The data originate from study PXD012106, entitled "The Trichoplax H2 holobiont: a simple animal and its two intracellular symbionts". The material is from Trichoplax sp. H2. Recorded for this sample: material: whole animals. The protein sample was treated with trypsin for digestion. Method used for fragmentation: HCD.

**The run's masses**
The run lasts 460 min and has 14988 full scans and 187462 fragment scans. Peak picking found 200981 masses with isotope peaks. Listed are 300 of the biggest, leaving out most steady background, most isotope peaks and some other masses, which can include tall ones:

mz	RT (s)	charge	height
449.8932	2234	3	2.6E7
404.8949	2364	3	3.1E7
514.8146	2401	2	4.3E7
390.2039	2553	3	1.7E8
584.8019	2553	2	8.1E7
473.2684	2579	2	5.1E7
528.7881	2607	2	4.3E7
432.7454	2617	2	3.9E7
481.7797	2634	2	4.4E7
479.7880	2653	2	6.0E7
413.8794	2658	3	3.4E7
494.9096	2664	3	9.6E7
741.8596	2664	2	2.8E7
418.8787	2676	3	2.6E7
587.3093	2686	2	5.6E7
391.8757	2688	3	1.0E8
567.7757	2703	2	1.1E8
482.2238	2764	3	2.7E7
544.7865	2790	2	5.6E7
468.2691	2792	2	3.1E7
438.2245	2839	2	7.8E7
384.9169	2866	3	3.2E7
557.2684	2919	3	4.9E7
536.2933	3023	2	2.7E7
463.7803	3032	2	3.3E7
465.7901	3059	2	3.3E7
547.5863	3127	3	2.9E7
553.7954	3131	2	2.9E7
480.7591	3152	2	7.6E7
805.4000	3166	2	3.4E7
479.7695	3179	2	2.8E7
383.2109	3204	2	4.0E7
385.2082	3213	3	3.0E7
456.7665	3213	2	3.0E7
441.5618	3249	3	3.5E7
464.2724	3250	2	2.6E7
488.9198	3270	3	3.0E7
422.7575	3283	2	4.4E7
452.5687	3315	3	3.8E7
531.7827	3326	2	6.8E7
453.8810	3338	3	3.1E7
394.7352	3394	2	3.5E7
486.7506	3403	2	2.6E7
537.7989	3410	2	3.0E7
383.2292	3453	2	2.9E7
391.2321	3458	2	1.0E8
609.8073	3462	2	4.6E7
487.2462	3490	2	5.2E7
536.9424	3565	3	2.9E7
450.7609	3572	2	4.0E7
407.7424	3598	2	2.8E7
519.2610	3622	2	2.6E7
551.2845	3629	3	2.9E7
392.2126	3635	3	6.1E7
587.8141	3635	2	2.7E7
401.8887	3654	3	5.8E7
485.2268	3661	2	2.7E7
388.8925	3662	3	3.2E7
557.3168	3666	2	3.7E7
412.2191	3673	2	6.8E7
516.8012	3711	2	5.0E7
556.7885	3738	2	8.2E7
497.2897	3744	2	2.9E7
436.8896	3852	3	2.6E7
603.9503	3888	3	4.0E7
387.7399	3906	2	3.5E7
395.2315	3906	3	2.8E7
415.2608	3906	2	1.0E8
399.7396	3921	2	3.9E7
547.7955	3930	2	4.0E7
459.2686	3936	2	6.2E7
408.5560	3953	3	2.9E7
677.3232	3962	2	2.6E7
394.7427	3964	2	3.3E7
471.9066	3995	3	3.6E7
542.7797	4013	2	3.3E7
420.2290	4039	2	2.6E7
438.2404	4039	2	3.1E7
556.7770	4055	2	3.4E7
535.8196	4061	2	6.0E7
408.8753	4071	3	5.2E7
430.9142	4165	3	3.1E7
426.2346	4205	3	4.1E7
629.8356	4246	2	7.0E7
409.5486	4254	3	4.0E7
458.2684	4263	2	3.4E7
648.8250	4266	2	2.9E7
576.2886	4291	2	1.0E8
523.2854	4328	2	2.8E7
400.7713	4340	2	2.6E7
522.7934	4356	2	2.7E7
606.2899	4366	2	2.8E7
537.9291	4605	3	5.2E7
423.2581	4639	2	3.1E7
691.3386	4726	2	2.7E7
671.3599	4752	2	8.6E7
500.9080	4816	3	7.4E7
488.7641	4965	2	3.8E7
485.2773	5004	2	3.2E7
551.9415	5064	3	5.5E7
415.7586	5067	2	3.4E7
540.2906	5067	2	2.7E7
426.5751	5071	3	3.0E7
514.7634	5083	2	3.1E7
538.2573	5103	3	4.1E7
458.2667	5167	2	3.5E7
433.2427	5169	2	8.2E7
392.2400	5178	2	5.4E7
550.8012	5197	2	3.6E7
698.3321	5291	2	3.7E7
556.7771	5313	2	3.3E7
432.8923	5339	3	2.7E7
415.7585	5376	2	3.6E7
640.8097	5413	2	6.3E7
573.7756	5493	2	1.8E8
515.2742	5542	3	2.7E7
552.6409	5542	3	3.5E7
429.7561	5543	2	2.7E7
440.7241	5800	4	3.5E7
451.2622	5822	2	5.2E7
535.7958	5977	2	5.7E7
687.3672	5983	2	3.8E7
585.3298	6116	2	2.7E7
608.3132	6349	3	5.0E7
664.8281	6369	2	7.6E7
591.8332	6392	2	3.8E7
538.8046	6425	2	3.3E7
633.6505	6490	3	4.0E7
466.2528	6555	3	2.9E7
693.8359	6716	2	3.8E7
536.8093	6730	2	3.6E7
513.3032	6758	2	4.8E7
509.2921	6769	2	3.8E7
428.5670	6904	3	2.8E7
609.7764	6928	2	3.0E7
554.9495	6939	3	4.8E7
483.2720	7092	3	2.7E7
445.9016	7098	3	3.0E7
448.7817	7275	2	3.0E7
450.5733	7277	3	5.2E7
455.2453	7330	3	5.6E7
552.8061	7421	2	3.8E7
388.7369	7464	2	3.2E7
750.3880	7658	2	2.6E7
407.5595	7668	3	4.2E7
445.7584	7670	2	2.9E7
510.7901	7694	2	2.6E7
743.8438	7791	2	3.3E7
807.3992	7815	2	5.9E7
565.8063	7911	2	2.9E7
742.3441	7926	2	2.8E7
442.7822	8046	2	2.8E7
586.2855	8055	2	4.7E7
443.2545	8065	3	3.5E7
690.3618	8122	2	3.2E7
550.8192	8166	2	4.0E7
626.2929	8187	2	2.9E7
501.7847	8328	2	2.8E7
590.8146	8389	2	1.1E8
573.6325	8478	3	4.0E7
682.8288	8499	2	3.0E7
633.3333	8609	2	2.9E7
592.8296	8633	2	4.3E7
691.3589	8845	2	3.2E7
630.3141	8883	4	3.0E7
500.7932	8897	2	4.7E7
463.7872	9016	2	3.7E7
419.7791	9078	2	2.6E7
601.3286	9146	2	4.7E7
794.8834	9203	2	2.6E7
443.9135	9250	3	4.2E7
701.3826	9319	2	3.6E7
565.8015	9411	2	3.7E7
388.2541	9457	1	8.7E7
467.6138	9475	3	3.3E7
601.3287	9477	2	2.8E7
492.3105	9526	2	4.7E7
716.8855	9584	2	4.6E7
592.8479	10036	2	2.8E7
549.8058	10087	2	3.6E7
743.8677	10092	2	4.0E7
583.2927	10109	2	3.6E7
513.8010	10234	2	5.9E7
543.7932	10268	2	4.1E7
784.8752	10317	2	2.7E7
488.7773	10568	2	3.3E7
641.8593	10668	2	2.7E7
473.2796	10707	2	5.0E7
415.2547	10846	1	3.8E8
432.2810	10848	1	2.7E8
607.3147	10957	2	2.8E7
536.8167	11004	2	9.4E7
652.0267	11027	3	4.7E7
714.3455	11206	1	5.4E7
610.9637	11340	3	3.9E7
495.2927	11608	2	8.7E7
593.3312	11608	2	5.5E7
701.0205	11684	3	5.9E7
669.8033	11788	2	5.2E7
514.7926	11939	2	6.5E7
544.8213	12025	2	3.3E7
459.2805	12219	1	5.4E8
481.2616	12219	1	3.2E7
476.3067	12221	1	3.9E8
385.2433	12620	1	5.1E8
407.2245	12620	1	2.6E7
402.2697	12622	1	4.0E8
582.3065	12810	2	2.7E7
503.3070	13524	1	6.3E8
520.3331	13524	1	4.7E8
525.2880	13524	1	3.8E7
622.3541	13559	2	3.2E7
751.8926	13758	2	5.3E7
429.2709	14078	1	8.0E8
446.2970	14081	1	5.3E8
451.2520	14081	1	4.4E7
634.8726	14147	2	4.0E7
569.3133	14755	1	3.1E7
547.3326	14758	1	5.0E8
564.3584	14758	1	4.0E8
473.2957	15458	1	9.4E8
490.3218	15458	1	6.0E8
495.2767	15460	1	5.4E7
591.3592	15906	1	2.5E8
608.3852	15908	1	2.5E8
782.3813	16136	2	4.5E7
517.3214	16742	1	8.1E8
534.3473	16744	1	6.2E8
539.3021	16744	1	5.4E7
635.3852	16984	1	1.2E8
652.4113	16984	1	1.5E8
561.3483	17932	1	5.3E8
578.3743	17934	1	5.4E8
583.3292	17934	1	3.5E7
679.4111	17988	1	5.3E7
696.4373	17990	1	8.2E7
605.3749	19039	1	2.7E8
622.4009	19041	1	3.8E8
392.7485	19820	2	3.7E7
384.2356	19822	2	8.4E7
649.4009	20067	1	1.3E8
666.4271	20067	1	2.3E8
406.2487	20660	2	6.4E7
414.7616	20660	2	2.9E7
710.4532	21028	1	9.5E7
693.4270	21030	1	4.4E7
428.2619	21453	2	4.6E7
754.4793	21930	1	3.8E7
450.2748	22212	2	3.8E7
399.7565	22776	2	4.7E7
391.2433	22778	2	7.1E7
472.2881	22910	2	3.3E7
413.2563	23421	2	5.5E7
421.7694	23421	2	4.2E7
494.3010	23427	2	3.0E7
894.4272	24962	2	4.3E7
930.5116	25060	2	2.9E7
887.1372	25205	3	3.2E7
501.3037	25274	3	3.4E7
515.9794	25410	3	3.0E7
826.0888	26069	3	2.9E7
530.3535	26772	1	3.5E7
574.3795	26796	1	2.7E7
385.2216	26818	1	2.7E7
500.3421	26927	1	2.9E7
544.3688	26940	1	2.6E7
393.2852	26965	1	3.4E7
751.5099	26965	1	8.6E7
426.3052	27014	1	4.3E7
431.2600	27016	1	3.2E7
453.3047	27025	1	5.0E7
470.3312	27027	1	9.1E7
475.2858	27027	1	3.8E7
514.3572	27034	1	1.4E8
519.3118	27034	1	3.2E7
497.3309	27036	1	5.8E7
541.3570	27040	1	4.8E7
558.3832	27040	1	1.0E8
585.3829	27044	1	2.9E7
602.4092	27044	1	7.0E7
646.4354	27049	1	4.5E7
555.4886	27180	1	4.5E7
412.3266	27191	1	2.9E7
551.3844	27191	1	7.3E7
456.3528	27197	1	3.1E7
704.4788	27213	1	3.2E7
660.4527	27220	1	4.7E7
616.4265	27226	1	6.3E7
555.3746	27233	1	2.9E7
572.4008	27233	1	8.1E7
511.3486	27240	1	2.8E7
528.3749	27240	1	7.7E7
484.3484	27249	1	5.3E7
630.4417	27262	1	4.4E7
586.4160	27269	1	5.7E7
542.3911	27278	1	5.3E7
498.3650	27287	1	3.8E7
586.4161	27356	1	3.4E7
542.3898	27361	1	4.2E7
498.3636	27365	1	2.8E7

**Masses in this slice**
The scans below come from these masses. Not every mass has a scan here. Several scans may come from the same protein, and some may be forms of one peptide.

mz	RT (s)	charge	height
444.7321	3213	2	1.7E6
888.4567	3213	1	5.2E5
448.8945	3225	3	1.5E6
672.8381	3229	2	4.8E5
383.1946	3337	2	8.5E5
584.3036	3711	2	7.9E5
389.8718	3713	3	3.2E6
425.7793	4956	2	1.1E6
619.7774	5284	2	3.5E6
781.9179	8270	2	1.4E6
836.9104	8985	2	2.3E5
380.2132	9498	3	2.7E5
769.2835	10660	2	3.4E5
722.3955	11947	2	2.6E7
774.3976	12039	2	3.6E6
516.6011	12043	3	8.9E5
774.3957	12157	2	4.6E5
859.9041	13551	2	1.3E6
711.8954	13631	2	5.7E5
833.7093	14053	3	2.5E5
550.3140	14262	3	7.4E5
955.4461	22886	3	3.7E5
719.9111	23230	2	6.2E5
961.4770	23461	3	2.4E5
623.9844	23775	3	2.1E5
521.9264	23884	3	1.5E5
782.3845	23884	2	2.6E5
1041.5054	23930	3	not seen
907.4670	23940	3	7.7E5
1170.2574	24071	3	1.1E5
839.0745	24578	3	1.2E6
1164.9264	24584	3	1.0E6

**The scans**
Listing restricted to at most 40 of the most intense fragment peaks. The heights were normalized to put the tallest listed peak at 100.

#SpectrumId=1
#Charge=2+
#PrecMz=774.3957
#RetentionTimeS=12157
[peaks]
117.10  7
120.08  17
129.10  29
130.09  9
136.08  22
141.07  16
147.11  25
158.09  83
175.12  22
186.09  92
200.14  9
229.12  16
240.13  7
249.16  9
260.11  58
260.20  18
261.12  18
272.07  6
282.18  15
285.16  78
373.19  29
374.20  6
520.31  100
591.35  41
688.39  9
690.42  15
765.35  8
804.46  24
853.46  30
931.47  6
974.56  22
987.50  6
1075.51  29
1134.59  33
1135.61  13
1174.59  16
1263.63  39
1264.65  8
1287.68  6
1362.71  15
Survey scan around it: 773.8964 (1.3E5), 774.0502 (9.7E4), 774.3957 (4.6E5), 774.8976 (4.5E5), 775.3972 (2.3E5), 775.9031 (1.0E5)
Top candidate: NAVEC[+57.0215]GLNVAPYIK
Est. probability: 99%
Peaks accounted for:
520.31	y4
186.09	b2
158.09	a2
285.16	b3
591.35	y5
1263.63	y11
1134.59	y10
129.10	y1-H2O
147.11	y1
804.46	y7
136.08	imm(Y)
974.56	y9
261.12	internal-PY
260.20	y2
229.12	internal-VE
1362.71	y12
690.42	y6
130.09	y1-NH3
374.20	internal-PYI

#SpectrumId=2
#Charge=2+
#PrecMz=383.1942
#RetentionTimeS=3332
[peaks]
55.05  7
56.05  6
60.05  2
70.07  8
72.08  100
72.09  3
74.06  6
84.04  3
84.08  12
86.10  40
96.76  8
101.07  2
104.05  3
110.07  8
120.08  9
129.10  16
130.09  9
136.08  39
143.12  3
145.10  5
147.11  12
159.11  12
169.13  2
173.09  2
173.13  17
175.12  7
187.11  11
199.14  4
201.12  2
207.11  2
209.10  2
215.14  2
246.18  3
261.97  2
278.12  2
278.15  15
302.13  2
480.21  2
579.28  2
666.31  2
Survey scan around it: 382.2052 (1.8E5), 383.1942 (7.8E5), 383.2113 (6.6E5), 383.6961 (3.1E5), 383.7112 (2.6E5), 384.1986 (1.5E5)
Top candidate: VSVSDMK
Est. probability: 98%
Peaks accounted for:
72.08	imm(V)
129.10	y1-H2O
278.15	y2
84.08	imm(K-NH3)
159.11	a2
147.11	y1
187.11	b2
130.09	y1-NH3
104.05	imm(M)
480.21	y4
666.31	y6
60.05	imm(S)
579.28	y5
302.13	internal-VSD

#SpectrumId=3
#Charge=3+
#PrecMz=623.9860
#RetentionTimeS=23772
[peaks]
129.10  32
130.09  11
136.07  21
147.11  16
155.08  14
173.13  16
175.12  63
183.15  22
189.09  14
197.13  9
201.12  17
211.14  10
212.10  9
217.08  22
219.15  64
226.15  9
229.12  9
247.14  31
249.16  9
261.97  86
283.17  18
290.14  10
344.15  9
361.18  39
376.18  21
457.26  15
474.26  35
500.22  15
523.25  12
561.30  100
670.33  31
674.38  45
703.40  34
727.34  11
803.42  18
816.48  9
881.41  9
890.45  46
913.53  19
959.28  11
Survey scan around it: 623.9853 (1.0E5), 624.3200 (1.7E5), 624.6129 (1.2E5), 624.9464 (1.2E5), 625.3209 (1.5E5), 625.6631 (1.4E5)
Top candidate: FVEFFGPGVSELSIADR
Est. probability: 99%
Peaks accounted for:
561.30	y5
219.15	a2
175.12	y1
890.45	y8
674.38	y6
361.18	y3
474.26	y4
670.33	b5
247.14	b2
217.08	internal-SE
376.18	b3
803.42	y7
201.12	internal-LS
173.13	internal-LS-CO
189.09	internal-SE-CO
155.08	internal-GP
523.25	b4
727.34	b6
290.14	y2
212.10	internal-GPG
344.15	y3-NH3
881.41	b8
229.12	internal-VE

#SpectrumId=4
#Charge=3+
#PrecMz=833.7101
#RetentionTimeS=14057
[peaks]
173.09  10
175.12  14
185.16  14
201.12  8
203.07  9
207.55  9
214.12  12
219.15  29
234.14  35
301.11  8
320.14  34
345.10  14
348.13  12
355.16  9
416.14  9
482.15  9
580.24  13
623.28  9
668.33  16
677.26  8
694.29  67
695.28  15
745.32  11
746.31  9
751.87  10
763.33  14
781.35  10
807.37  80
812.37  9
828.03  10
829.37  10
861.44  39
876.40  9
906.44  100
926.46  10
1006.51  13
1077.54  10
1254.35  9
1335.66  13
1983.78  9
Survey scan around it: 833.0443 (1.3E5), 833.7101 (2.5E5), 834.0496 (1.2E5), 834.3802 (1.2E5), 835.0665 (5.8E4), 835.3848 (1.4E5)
Top candidate: TANDDFVIGQDDSNVVLNC[+57.0215]ADSK isolated at M+2
Est. probability: 85%
Peaks accounted for:
906.44	y8
807.37	y7
694.29	y6
234.14	y2
763.33	b7
345.10	internal-NDD
580.24	y5
214.12	internal-NV
745.32	b7-H2O
173.09	b2
416.14	internal-ANDD
746.31	b7-NH3
203.07	internal-DS
876.40	b8
301.11	internal-AND
677.26	y6-NH3

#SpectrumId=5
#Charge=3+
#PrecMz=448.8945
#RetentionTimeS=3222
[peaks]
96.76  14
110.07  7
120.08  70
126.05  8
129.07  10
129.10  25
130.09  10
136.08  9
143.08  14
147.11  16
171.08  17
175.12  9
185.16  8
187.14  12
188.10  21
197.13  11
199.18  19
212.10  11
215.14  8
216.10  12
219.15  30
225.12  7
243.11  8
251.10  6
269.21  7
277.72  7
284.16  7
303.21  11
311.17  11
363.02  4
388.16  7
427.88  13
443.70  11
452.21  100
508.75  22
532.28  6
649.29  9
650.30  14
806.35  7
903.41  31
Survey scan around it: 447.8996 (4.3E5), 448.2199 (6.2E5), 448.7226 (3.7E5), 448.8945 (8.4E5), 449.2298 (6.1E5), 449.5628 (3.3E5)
Top candidate: NTIIPNC[+57.0215]NDRK
Est. probability: 99%
Peaks accounted for:
452.21	y7 2+
903.41	y7
129.10	y1-H2O
508.75	y8 2+
188.10	a2
147.11	y1
187.14	internal-TI-CO
216.10	b2
443.70	y7-NH3 2+
303.21	y2
311.17	b3-H2O
212.10	internal-PN
197.13	internal-TI-H2O
130.09	y1-NH3
215.14	internal-TI
806.35	y6
532.28	y4

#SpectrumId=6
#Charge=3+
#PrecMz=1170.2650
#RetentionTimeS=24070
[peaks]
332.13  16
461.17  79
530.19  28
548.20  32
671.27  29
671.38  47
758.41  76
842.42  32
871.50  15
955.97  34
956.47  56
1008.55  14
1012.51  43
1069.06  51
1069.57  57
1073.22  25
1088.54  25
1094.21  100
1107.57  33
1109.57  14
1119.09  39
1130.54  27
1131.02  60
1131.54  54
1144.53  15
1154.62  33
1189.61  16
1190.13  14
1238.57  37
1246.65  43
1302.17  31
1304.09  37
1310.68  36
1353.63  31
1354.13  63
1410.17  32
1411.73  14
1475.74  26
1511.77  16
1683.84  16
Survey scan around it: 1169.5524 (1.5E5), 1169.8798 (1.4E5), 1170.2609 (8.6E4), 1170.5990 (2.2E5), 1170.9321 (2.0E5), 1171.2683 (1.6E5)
Top candidate: EVPSM[+15.9949]ESIQNAAVLLNLGDSVTTDHISPAGSIAR
Est. probability: 90%
Peaks accounted for:
1094.21	y32 3+
461.17	internal-PSM[+15.9949]E
758.41	y8
956.47	y19 2+ M+1
1069.06	y21 2+
671.38	y7
1246.65	y25 2+
1012.51	y20 2+
1310.68	y26 2+
955.97	y19 2+
842.42	y17 2+
548.20	internal-PSM[+15.9949]ES
1302.17	y26-NH3 2+
671.27	b6-H2O
1511.77	y15
1683.84	y17
332.13	internal-PSM[+15.9949]
871.50	y9
1008.55	y10

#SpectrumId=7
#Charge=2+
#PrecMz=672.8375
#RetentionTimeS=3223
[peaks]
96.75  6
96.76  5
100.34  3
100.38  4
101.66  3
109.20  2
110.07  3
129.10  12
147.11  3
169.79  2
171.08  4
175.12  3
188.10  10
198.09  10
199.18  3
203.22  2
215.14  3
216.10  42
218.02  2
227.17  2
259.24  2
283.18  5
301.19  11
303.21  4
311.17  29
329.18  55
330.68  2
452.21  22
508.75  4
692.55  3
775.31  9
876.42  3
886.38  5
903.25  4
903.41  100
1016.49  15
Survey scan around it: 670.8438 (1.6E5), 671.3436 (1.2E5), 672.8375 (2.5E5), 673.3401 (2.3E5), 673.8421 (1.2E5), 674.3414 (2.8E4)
The same neutral mass as scan 5, at another charge and at about the same time. The peaks in common include that scan's b2, y1, y2, y7, y7 2+ and y8 2+.
Top candidate: NTIIPNC[+57.0215]NDRK
Est. probability: 99%
Peaks accounted for:
903.41	y7
329.18	b3
216.10	b2
311.17	b3-H2O
452.21	y7 2+
1016.49	y8
129.10	y1-H2O
301.19	a3
198.09	b2-H2O
188.10	a2
886.38	y7-NH3
508.75	y8 2+
303.21	y2
199.18	internal-II-CO
215.14	internal-TI
147.11	y1
227.17	internal-II

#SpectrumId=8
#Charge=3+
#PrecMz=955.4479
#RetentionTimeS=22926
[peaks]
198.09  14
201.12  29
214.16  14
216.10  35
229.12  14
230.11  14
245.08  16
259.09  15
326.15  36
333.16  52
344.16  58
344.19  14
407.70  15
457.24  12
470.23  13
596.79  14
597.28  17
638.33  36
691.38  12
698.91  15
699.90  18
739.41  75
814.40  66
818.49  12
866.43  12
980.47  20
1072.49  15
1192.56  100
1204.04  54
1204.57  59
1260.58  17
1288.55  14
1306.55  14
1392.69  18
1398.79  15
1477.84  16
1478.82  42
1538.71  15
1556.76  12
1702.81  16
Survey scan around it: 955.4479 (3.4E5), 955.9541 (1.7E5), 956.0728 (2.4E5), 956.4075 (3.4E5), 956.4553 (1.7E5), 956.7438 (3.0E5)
Top candidate: NTQIGEENFQFYSLPDLNDGRYDK isolated at M+1
Est. probability: 90%
Peaks accounted for:
1192.56	y10
344.16	b3
1204.04	y20 2+
326.15	b3-H2O
638.33	y5
216.10	b2
201.12	internal-SL
980.47	y8
1392.69	y12
1260.58	y21 2+
597.28	y10 2+ M+1
1702.81	y14
259.09	internal-EE
1538.71	y13-NH3
230.11	internal-TQ
229.12	internal-DL
198.09	b2-H2O
596.79	y10 2+
457.24	b4

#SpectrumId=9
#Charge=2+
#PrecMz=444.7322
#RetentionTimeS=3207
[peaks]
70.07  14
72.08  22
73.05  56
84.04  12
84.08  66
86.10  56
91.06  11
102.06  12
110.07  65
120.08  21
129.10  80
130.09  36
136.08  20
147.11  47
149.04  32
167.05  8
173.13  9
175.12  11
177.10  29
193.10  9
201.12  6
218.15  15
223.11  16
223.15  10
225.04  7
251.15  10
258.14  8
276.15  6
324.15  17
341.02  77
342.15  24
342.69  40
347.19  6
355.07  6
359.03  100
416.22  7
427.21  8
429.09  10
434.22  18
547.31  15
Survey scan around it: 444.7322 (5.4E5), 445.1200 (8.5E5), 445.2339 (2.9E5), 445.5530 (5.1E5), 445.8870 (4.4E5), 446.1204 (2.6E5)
Top candidate: GFHISAEK
Est. probability: 99%
Peaks accounted for:
129.10	y1-H2O
84.08	imm(K-NH3)
110.07	imm(H)
86.10	imm(L/I)
147.11	y1
342.69	y6 2+
130.09	y1-NH3
177.10	a2
342.15	b3
120.08	imm(F)
434.22	y4
324.15	b3-H2O
547.31	y5
84.04	imm(E-H2O)
102.06	imm(E)
258.14	y2-H2O
416.22	y7 2+
276.15	y2
347.19	y3

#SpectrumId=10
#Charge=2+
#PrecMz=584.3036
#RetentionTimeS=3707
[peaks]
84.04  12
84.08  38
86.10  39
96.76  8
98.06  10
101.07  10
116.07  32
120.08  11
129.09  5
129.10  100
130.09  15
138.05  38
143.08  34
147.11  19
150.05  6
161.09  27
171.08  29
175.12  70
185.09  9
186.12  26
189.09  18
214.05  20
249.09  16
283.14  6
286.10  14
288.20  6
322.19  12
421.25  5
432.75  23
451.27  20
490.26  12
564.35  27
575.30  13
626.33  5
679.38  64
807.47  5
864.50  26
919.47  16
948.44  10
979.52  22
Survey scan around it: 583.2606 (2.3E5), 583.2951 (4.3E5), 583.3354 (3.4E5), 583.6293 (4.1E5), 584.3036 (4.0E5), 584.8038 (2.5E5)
Top candidate: STDGKDIYLR
Est. probability: 99%
Peaks accounted for:
175.12	y1
679.38	y5
86.10	imm(L/I)
84.08	imm(K-NH3)
171.08	b2-H2O
564.35	y4
161.09	a2
864.50	y7
186.12	internal-GK
432.75	y7 2+
979.52	y8
451.27	y3
189.09	b2
286.10	b3-H2O
575.30	precursor-H2O 2+
490.26	y8 2+
288.20	y2
807.47	y6

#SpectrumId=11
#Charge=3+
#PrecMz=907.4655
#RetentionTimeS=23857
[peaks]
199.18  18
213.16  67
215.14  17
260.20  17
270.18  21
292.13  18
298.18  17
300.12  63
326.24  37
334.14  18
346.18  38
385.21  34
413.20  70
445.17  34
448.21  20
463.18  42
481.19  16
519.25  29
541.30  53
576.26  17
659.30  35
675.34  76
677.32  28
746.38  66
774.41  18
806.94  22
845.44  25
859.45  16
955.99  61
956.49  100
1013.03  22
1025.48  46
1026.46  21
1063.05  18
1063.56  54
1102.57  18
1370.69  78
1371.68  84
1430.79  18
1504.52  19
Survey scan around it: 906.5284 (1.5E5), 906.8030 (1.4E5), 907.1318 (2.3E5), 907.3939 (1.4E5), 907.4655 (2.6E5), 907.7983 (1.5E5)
Top candidate: ESYTITIPSDLKPGDLVDVTLDNGR isolated at M+2
Est. probability: 90%
Peaks accounted for:
956.49	y18 2+ M+1
1371.68	y13 M+1
1370.69	y13
675.34	y6
413.20	internal-IPSD
300.12	internal-PSD
955.99	y18 2+
1063.56	y20 2+ M+1
541.30	internal-PSDLK
463.18	b4-H2O
346.18	y3
385.21	internal-GDLV
677.32	b6-H2O
1063.05	y20 2+
774.41	y7
576.26	b5-H2O
298.18	internal-IPS
481.19	b4

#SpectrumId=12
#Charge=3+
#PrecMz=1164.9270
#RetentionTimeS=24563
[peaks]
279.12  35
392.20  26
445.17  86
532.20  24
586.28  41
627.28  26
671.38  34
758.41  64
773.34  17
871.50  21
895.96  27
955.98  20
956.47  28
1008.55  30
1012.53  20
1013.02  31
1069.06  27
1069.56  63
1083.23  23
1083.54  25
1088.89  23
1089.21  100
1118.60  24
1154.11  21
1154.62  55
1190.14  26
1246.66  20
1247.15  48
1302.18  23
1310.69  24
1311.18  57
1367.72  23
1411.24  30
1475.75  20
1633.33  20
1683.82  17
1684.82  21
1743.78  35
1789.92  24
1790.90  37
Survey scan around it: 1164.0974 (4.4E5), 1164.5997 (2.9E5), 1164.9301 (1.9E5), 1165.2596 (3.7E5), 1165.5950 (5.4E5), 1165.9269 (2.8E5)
Against scan 6, the neutral mass is about 16.01 Da lighter. Shared peaks include scan 6's y9, y10, y17, y19 2+, y20 2+, y21 2+, y25 2+ and y26 2+. Shifted by that mass, divided by the ion's charge: scan 6's y32 3+ to 1088.89.
Top candidate: EVPSMESIQNAAVLLNLGDSVTTDHISPAGSIAR
Est. probability: 90%
Peaks accounted for:
445.17	internal-PSME
758.41	y8
1069.56	y21 2+ M+1
1311.18	y26 2+ M+1
1154.62	y23 2+ M+1
1247.15	y25 2+ M+1
671.38	y7
1008.55	y10
956.47	y19 2+ M+1
1069.06	y21 2+
532.20	internal-PSMES
1118.60	y22 2+
1310.69	y26 2+
1088.89	y32 3+
1302.18	y26-NH3 2+
1684.82	y17 M+1
1154.11	y23 2+
871.50	y9
1012.53	y20 2+
1246.66	y25 2+
955.98	y19 2+
1683.82	y17

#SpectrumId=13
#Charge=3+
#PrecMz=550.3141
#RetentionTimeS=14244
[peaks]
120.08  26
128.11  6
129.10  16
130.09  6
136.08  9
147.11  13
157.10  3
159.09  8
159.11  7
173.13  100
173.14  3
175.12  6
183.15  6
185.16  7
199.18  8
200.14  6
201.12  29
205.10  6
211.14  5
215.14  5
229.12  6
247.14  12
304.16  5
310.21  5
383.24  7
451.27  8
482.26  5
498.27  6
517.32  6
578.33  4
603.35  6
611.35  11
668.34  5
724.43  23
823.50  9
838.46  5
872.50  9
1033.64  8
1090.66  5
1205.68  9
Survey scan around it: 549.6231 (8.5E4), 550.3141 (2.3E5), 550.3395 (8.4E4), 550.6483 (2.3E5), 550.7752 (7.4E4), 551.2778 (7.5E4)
Top candidate: no reliable match

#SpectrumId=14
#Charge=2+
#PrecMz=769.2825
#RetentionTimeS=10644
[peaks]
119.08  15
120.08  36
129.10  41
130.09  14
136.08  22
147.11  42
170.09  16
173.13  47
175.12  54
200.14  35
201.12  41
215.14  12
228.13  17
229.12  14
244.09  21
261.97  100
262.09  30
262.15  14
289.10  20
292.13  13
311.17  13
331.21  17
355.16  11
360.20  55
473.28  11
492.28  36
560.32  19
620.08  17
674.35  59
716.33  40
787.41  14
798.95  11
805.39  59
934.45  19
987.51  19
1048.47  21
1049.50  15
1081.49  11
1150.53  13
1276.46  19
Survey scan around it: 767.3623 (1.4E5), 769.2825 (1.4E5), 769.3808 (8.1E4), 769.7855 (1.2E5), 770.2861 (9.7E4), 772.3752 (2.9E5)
Top candidate: not identified

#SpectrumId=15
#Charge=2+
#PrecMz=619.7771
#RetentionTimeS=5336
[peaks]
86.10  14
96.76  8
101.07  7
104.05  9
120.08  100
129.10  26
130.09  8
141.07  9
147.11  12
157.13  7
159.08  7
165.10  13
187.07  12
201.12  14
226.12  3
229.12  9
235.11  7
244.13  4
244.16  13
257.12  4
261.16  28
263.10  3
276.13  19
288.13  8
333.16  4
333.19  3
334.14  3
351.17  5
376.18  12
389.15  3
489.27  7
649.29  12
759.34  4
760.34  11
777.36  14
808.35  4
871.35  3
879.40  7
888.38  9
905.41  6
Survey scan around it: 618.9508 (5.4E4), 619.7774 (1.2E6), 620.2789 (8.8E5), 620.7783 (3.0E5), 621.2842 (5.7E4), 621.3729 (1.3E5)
Top candidate: ADFQQC[+57.0215]LDNK
Est. probability: 99%
Peaks accounted for:
120.08	imm(F)
261.16	y2
129.10	y1-H2O
276.13	internal-FQ
86.10	imm(L/I)
777.36	y6
201.12	internal-LD-CO
376.18	y3
147.11	y1
187.07	b2
649.29	y5
229.12	internal-LD
888.38	y7-NH3
130.09	y1-NH3
101.07	imm(Q)
489.27	y4
235.11	internal-DF-CO
159.08	a2
905.41	y7
244.13	y2-NH3
257.12	internal-QQ
334.14	b3
263.10	internal-DF
389.15	internal-C[+57.0215]LD

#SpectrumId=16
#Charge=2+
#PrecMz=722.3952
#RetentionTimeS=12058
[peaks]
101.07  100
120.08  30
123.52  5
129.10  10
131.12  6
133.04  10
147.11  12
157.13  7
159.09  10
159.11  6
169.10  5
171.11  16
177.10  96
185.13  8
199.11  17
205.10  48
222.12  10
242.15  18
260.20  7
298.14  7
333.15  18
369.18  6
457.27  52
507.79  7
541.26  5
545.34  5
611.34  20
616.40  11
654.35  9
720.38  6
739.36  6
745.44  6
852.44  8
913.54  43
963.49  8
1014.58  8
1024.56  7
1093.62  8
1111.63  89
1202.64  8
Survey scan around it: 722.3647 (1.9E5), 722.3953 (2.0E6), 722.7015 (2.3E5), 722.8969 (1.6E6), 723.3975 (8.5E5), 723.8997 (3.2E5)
Top candidate: IQLSSC[+57.0215]PLPSITK
Est. probability: 60%
Peaks accounted for:
101.07	imm(Q)
242.15	b2
147.11	y1
133.04	imm(C(cam))
129.10	y1-H2O
1202.64	y11

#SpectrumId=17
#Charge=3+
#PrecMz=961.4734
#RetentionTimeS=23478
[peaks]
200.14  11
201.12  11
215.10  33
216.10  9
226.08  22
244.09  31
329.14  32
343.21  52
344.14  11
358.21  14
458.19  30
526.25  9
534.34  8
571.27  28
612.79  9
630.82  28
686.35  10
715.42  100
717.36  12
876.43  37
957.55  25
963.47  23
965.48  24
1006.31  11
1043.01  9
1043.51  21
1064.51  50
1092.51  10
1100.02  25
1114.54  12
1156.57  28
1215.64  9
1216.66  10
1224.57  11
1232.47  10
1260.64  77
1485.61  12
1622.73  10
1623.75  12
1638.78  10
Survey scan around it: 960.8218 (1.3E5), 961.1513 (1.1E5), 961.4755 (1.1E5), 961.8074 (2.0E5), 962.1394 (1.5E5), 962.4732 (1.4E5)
Top candidate: DVENILNWQDNQNQDVEIPFKPAR
Est. probability: 90%
Peaks accounted for:
715.42	y6
343.21	y3
215.10	b2
458.19	b4
571.27	b5
1156.57	y19 2+
1100.02	y18 2+
957.55	y8
1043.51	y17 2+ M+1
358.21	y6 2+
344.14	b3
1043.01	y17 2+

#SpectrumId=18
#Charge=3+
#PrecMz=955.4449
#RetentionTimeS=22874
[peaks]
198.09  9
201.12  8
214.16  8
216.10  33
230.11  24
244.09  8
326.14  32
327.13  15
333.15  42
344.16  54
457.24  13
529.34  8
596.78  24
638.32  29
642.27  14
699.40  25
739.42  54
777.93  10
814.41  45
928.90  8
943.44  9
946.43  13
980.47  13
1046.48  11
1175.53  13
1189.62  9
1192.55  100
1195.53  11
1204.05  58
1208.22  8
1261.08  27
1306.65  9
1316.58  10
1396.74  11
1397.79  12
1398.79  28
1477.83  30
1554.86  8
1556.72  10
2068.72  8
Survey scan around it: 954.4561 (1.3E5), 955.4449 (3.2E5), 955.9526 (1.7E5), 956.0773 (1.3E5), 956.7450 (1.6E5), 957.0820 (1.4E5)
Top candidate: NTQIGEENFQFYSLPDLNDGRYDK isolated at M+1
Est. probability: 90%
Peaks accounted for:
1192.55	y10
1204.05	y20 2+
344.16	b3
216.10	b2
326.14	b3-H2O
638.32	y5
596.78	y10 2+
230.11	internal-TQ
327.13	b3-NH3
1175.53	y19 2+
457.24	b4
980.47	y8
1195.53	y20-NH3 2+
1046.48	y17 2+
198.09	b2-H2O
244.09	internal-EN
201.12	internal-SL

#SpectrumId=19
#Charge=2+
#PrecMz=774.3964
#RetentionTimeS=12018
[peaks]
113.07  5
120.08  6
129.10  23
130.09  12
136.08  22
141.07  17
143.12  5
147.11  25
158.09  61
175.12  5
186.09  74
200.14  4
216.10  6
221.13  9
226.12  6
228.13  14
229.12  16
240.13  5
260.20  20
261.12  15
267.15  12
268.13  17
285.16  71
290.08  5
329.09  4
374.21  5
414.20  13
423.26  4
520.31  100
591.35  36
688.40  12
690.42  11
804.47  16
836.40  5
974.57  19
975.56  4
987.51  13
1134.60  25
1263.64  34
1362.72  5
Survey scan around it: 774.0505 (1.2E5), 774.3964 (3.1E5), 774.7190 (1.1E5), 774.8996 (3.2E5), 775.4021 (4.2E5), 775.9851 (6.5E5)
Same precursor as scan 1, but 2 min earlier. Recurring here: that scan's y4, y5, y6, y7, y9, y10, y11 and y12.
Top candidate: NAVEC[+57.0215]GLNVAPYIK
Est. probability: 99%
Peaks accounted for:
520.31	y4
186.09	b2
285.16	b3
158.09	a2
591.35	y5
1263.64	y11
147.11	y1
1134.60	y10
129.10	y1-H2O
136.08	imm(Y)
260.20	y2
974.57	y9
268.13	b3-NH3
229.12	internal-VE
804.47	y7
261.12	internal-PY
228.13	internal-LN
414.20	b4
267.15	b3-H2O
130.09	y1-NH3
690.42	y6
1362.72	y12
374.21	internal-PYI
290.08	internal-EC[+57.0215]
423.26	y3
200.14	internal-LN-CO

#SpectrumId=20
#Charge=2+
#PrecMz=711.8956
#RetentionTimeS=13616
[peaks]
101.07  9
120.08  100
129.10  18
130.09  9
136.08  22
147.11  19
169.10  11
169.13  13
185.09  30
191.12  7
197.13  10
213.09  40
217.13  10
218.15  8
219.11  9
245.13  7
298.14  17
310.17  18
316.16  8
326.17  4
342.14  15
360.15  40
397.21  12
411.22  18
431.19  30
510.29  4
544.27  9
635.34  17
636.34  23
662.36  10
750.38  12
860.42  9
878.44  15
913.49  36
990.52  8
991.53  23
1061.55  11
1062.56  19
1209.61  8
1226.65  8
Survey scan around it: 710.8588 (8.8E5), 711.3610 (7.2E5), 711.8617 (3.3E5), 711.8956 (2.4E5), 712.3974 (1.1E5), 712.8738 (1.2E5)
Top candidate: VPAELPQLDLEAK
Est. probability: 98%
Peaks accounted for:
913.49	y8
147.11	y1
129.10	y1-H2O
169.13	a2
397.21	b4
197.13	b2
662.36	y12 2+
101.07	imm(Q)
130.09	y1-NH3
218.15	y2
1226.65	y11
510.29	b5
Another precursor seems to contribute: DPFALQNPDIYK, 2+, precursor 710.86. Ions: b2 213.09, y2 310.17, b3 360.15, b4 431.19, b5 544.27, y5 635.34, y8 990.52

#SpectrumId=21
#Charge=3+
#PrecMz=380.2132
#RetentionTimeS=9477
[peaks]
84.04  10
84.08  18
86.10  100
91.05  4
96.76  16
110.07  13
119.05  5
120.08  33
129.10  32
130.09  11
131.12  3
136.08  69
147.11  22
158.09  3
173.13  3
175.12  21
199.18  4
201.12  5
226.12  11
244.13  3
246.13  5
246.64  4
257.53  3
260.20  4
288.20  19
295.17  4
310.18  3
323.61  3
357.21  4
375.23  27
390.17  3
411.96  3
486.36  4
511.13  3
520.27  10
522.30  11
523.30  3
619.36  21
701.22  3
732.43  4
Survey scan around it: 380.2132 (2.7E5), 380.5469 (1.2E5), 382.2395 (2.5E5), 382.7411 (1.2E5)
Top candidate: YDKLPFSIR
Est. probability: 99%
Peaks accounted for:
86.10	imm(L/I)
136.08	imm(Y)
120.08	imm(F)
375.23	y3
175.12	y1
619.36	y5
288.20	y2
84.08	imm(K-NH3)
522.30	y4
520.27	b4
201.12	internal-SI
732.43	y6
357.21	internal-DKL
173.13	internal-SI-CO
310.18	y5 2+
158.09	y1-NH3
244.13	internal-DK
390.17	b3-NH3

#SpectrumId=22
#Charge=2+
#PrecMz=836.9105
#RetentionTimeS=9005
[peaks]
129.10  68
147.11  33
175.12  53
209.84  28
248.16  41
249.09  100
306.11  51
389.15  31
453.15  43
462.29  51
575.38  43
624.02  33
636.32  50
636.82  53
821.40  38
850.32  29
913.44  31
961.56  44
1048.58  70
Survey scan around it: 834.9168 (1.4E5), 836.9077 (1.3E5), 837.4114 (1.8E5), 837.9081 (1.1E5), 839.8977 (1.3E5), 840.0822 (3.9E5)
Top candidate: M[+15.9949]TGM[+15.9949]ATSTDAVLTITK
Est. probability: 99%
Peaks accounted for:
249.09	b2
1048.58	y10
129.10	y1-H2O
462.29	y4
306.11	b3
961.56	y9
575.38	y5
453.15	b4
248.16	y2
147.11	y1
389.15	b4-CH4SO

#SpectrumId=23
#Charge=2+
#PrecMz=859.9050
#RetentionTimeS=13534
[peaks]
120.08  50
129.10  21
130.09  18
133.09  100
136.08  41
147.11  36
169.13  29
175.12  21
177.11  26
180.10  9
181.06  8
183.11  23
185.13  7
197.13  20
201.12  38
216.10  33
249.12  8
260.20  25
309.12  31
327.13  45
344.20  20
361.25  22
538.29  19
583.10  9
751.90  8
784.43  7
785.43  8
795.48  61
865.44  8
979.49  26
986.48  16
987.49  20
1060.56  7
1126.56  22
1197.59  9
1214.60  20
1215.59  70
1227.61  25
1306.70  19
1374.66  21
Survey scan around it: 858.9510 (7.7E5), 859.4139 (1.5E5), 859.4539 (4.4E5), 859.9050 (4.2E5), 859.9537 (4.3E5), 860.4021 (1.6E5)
Top candidate: ESQFTFNNENFTLK
Est. probability: 99%
Peaks accounted for:
120.08	imm(F)
327.13	b3-H2O
147.11	y1
979.49	y8
1227.61	y10
260.20	y2
1126.56	y9
361.25	y3
1374.66	y11
129.10	y1-H2O
130.09	y1-NH3
865.44	y7

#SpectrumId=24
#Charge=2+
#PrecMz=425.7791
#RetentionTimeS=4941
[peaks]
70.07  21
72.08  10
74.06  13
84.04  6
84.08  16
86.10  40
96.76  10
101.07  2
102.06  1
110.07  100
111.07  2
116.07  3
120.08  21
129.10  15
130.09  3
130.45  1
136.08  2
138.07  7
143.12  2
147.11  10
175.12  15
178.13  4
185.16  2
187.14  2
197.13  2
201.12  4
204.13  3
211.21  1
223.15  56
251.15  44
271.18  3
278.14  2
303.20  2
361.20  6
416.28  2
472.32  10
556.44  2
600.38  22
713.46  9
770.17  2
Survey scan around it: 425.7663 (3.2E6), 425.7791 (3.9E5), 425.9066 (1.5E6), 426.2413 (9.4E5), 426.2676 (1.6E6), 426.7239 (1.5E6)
Top candidate: HLIVLAGK
Est. probability: 75%
Peaks accounted for:
110.07	imm(H)
223.15	a2
251.15	b2
86.10	imm(L/I)
84.08	imm(K-NH3)
129.10	y1-H2O
147.11	y1
72.08	imm(V)
130.09	y1-NH3
204.13	y2

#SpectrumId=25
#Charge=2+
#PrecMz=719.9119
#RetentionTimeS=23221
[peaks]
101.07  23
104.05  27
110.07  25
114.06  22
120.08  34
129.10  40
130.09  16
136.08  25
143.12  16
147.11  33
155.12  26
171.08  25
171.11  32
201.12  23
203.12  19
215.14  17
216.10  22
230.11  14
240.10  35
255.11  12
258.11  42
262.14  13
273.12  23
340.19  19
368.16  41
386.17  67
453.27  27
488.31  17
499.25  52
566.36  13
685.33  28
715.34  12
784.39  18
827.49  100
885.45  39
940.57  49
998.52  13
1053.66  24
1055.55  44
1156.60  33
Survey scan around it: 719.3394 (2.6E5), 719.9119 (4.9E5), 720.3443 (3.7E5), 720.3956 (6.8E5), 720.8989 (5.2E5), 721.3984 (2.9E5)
Top candidate: [+42.0106]-AGSQLLPLELIDK
Est. probability: 99%
Peaks accounted for:
827.49	y7
386.17	b4
499.25	b5
940.57	y8
258.11	b3
368.16	b4-H2O
129.10	y1-H2O
240.10	b3-H2O
147.11	y1
453.27	internal-LPLE
171.08	b2
1053.66	y9
273.12	internal-GSQ
101.07	imm(Q)
114.06	b1
216.10	internal-SQ
340.19	internal-PLE
488.31	y4
130.09	y1-NH3
230.11	a3
262.14	y2
255.11	internal-GSQ-H2O

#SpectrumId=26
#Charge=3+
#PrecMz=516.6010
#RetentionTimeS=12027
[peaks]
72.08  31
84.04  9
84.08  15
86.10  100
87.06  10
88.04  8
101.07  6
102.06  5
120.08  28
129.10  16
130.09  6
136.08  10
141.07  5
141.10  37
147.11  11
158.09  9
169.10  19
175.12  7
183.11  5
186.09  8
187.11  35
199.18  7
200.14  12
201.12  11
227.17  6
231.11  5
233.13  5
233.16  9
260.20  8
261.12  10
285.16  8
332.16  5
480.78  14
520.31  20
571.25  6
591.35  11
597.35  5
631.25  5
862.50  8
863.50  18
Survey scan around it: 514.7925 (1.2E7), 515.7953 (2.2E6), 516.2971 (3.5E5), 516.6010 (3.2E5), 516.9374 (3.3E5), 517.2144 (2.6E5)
The same neutral mass as scan 19, in a different charge state and at about the same time. Shared peaks include that scan's b2, b3, y1, y2, y4 and y5.
Top candidate: NAVEC[+57.0215]GLNVAPYIK
Est. probability: 99%
Peaks accounted for:
86.10	imm(L/I)
141.10	internal-AP-CO
72.08	imm(V)
520.31	y4
169.10	internal-AP
129.10	y1-H2O
84.08	imm(K-NH3)
147.11	y1
591.35	y5
136.08	imm(Y)
87.06	a1
261.12	internal-PY
158.09	a2
84.04	imm(E-H2O)
186.09	b2
285.16	b3
260.20	y2
130.09	y1-NH3
102.06	imm(E)
631.25	b6
233.13	internal-PY-CO
332.16	internal-APY

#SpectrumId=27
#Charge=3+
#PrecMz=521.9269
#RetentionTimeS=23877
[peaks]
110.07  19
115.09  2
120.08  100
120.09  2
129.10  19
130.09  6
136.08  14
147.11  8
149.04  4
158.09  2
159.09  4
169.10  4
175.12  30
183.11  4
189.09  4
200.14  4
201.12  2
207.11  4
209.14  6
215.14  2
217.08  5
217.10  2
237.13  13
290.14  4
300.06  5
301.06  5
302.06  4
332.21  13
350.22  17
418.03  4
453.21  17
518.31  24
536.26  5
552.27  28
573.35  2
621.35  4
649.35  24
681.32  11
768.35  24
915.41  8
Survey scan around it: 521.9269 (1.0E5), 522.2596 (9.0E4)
Top candidate: HVLPAMFSEVYDR
Est. probability: 99%
Peaks accounted for:
120.08	imm(F)
175.12	y1
552.27	y4
768.35	y6
518.31	b5
649.35	b6
110.07	imm(H)
453.21	y3
350.22	b3
136.08	imm(Y)
237.13	b2
332.21	b3-H2O
681.32	y5
915.41	y7
209.14	a2
217.08	internal-SE
621.35	a6
189.09	internal-SE-CO
169.10	internal-PA
290.14	y2
158.09	y1-NH3

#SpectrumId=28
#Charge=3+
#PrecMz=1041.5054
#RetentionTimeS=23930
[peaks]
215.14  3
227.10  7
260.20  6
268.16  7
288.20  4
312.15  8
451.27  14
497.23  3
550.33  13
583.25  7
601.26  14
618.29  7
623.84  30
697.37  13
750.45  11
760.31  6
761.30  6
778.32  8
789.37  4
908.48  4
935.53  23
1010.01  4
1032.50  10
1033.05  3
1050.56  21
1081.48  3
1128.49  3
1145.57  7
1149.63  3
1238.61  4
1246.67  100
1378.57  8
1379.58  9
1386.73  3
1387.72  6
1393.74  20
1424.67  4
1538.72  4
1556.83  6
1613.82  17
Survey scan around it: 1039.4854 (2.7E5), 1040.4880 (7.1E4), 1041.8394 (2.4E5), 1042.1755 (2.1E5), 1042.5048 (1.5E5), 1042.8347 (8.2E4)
Top candidate: ATISNMC[+57.0215]PEYGATIGYFPVDGQSIVYLR
Est. probability: 90%
Peaks accounted for:
1246.67	y11
623.84	y11 2+
935.53	y8
1050.56	y9
1393.74	y12
1613.82	y14
451.27	y3
601.26	b6-NH3
697.37	y12 2+
550.33	y4
750.45	y6
1379.58	b13-H2O M+1
1378.57	b13-H2O
312.15	internal-PVD
778.32	b7
227.10	internal-PE
268.16	b3-H2O
618.29	b6
760.31	b7-H2O
761.30	b7-NH3
1556.83	y13
288.20	y2
215.14	internal-TI
1149.63	y10
497.23	internal-PVDGQ

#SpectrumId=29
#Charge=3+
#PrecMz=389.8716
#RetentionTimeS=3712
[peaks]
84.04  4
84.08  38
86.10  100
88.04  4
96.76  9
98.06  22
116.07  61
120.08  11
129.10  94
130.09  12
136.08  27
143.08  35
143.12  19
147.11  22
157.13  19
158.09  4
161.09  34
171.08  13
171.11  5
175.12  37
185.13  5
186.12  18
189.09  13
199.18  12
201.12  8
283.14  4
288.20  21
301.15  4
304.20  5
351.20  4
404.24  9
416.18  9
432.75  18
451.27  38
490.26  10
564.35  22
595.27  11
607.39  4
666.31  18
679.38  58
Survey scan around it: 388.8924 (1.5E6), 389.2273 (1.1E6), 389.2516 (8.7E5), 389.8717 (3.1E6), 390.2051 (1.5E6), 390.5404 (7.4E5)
Same neutral mass as scan 10, in a different charge state and at about the same time. Recurring here: that scan's b2, y1, y2, y3, y4, y5, y7 2+ and y8 2+.
Top candidate: STDGKDIYLR
Est. probability: 99%
Peaks accounted for:
86.10	imm(L/I)
679.38	y5
84.08	imm(K-NH3)
451.27	y3
175.12	y1
161.09	a2
136.08	imm(Y)
564.35	y4
288.20	y2
186.12	internal-GK
432.75	y7 2+
171.08	b2-H2O
189.09	b2
490.26	y8 2+
404.24	y6 2+
416.18	internal-DGKD
301.15	internal-DGK
88.04	imm(D)
158.09	y1-NH3

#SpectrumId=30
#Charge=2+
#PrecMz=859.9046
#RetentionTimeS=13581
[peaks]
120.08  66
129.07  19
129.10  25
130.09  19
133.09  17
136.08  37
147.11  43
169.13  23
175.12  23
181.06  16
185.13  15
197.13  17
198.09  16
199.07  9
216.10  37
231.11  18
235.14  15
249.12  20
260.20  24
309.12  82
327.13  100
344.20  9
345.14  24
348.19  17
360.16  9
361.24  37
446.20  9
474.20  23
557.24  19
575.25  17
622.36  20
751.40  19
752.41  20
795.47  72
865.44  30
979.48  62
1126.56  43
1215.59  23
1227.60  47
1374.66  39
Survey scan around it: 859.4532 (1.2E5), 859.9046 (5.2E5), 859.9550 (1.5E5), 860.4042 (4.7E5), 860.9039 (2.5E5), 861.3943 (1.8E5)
The same precursor as scan 23. Shared peaks include that scan's y1, y2, y3, y7, y8, y9, y10 and y11.
Top candidate: ESQFTFNNENFTLK
Est. probability: 99%
Peaks accounted for:
327.13	b3-H2O
120.08	imm(F)
979.48	y8
1227.60	y10
147.11	y1
1126.56	y9
1374.66	y11
361.24	y3
216.10	internal-SQ
865.44	y7
129.10	y1-H2O
345.14	b3
260.20	y2
474.20	b4-H2O
622.36	y5
249.12	internal-FT
130.09	y1-NH3
751.40	y6
231.11	internal-FT-H2O
575.25	b5-H2O
198.09	internal-SQ-H2O
199.07	b2-H2O

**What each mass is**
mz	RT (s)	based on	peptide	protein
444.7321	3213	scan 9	GFHISAEK	Cytoplasmic aconitate hydratase (B3RTH5)
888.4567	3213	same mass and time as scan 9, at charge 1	GFHISAEK	Cytoplasmic aconitate hydratase (B3RTH5)
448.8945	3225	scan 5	NTIIPNC[+57.0215]NDRK	Expressed protein (B3SA61)
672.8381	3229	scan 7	NTIIPNC[+57.0215]NDRK	Expressed protein (B3SA61)
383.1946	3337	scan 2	VSVSDMK	Cytoplasmic aconitate hydratase (B3RTH5)
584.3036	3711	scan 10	STDGKDIYLR	Cytoplasmic aconitate hydratase (B3RTH5)
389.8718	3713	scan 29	STDGKDIYLR	Cytoplasmic aconitate hydratase (B3RTH5)
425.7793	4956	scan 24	HLIVLAGK (uncertain)	Cytoplasmic aconitate hydratase (B3RTH5), if the peptide is right
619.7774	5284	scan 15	ADFQQC[+57.0215]LDNK	Cytoplasmic aconitate hydratase (B3RTH5)
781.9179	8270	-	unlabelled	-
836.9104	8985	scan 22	M[+15.9949]TGM[+15.9949]ATSTDAVLTITK	Cytoplasmic aconitate hydratase (B3RTH5)
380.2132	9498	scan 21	YDKLPFSIR	Cytoplasmic aconitate hydratase (B3RTH5)
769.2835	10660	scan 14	unlabelled	-
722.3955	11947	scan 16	IQLSSC[+57.0215]PLPSITK (uncertain)	Expressed protein (B3SA61), if the peptide is right
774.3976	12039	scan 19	NAVEC[+57.0215]GLNVAPYIK	Cytoplasmic aconitate hydratase (B3RTH5)
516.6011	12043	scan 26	NAVEC[+57.0215]GLNVAPYIK	Cytoplasmic aconitate hydratase (B3RTH5)
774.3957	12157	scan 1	NAVEC[+57.0215]GLNVAPYIK	Cytoplasmic aconitate hydratase (B3RTH5)
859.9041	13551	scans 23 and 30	ESQFTFNNENFTLK	Cytoplasmic aconitate hydratase (B3RTH5)
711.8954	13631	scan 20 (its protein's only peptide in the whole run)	VPAELPQLDLEAK	BRO1 domain-containing protein (B3RJX9) (rests on one peptide)
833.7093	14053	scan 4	TANDDFVIGQDDSNVVLNC[+57.0215]ADSK isolated at M+2	Expressed protein (B3SA61)
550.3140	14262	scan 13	unlabelled	-
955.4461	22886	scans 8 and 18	NTQIGEENFQFYSLPDLNDGRYDK isolated at M+1	Cytoplasmic aconitate hydratase (B3RTH5)
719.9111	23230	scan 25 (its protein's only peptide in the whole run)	[+42.0106]-AGSQLLPLELIDK	LSM5 (rests on one peptide)
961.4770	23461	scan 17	DVENILNWQDNQNQDVEIPFKPAR	Cytoplasmic aconitate hydratase (B3RTH5)
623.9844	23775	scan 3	FVEFFGPGVSELSIADR	Cytoplasmic aconitate hydratase (B3RTH5)
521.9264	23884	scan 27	HVLPAMFSEVYDR	Cytoplasmic aconitate hydratase (B3RTH5)
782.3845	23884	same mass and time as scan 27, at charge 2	HVLPAMFSEVYDR	Cytoplasmic aconitate hydratase (B3RTH5)
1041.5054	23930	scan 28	ATISNMC[+57.0215]PEYGATIGYFPVDGQSIVYLR	Cytoplasmic aconitate hydratase (B3RTH5)
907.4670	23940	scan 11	ESYTITIPSDLKPGDLVDVTLDNGR isolated at M+2	Cytoplasmic aconitate hydratase (B3RTH5)
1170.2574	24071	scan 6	EVPSM[+15.9949]ESIQNAAVLLNLGDSVTTDHISPAGSIAR	Cytoplasmic aconitate hydratase (B3RTH5)
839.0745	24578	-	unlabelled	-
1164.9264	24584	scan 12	EVPSMESIQNAAVLLNLGDSVTTDHISPAGSIAR	Cytoplasmic aconitate hydratase (B3RTH5)

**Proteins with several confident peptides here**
- Scans 1, 2, 3, 6, 8, 9, 10, 11, 12, 15, 17, 18, 19, 21, 22, 23, 26, 27, 28, 29 and 30: 15 peptides of Cytoplasmic aconitate hydratase (TRIADDRAFT_63287, B3RTH5, Trichoplax adhaerens). These scans cover residues 11-40, 59-82, 251-266, 277-321, 380-396, 401-408, 412-425, 455-468, 578-587, 603-615, 655-688 and 833-857 of its 891 residues. Scan 24 may belong here too.
- Scans 4, 5 and 7: 2 peptides of Expressed protein (TRIADDRAFT_64322, B3SA61, Trichoplax adhaerens). These scans cover residues 24-46 and 132-142 of its 177 residues. Scan 16 may belong here too.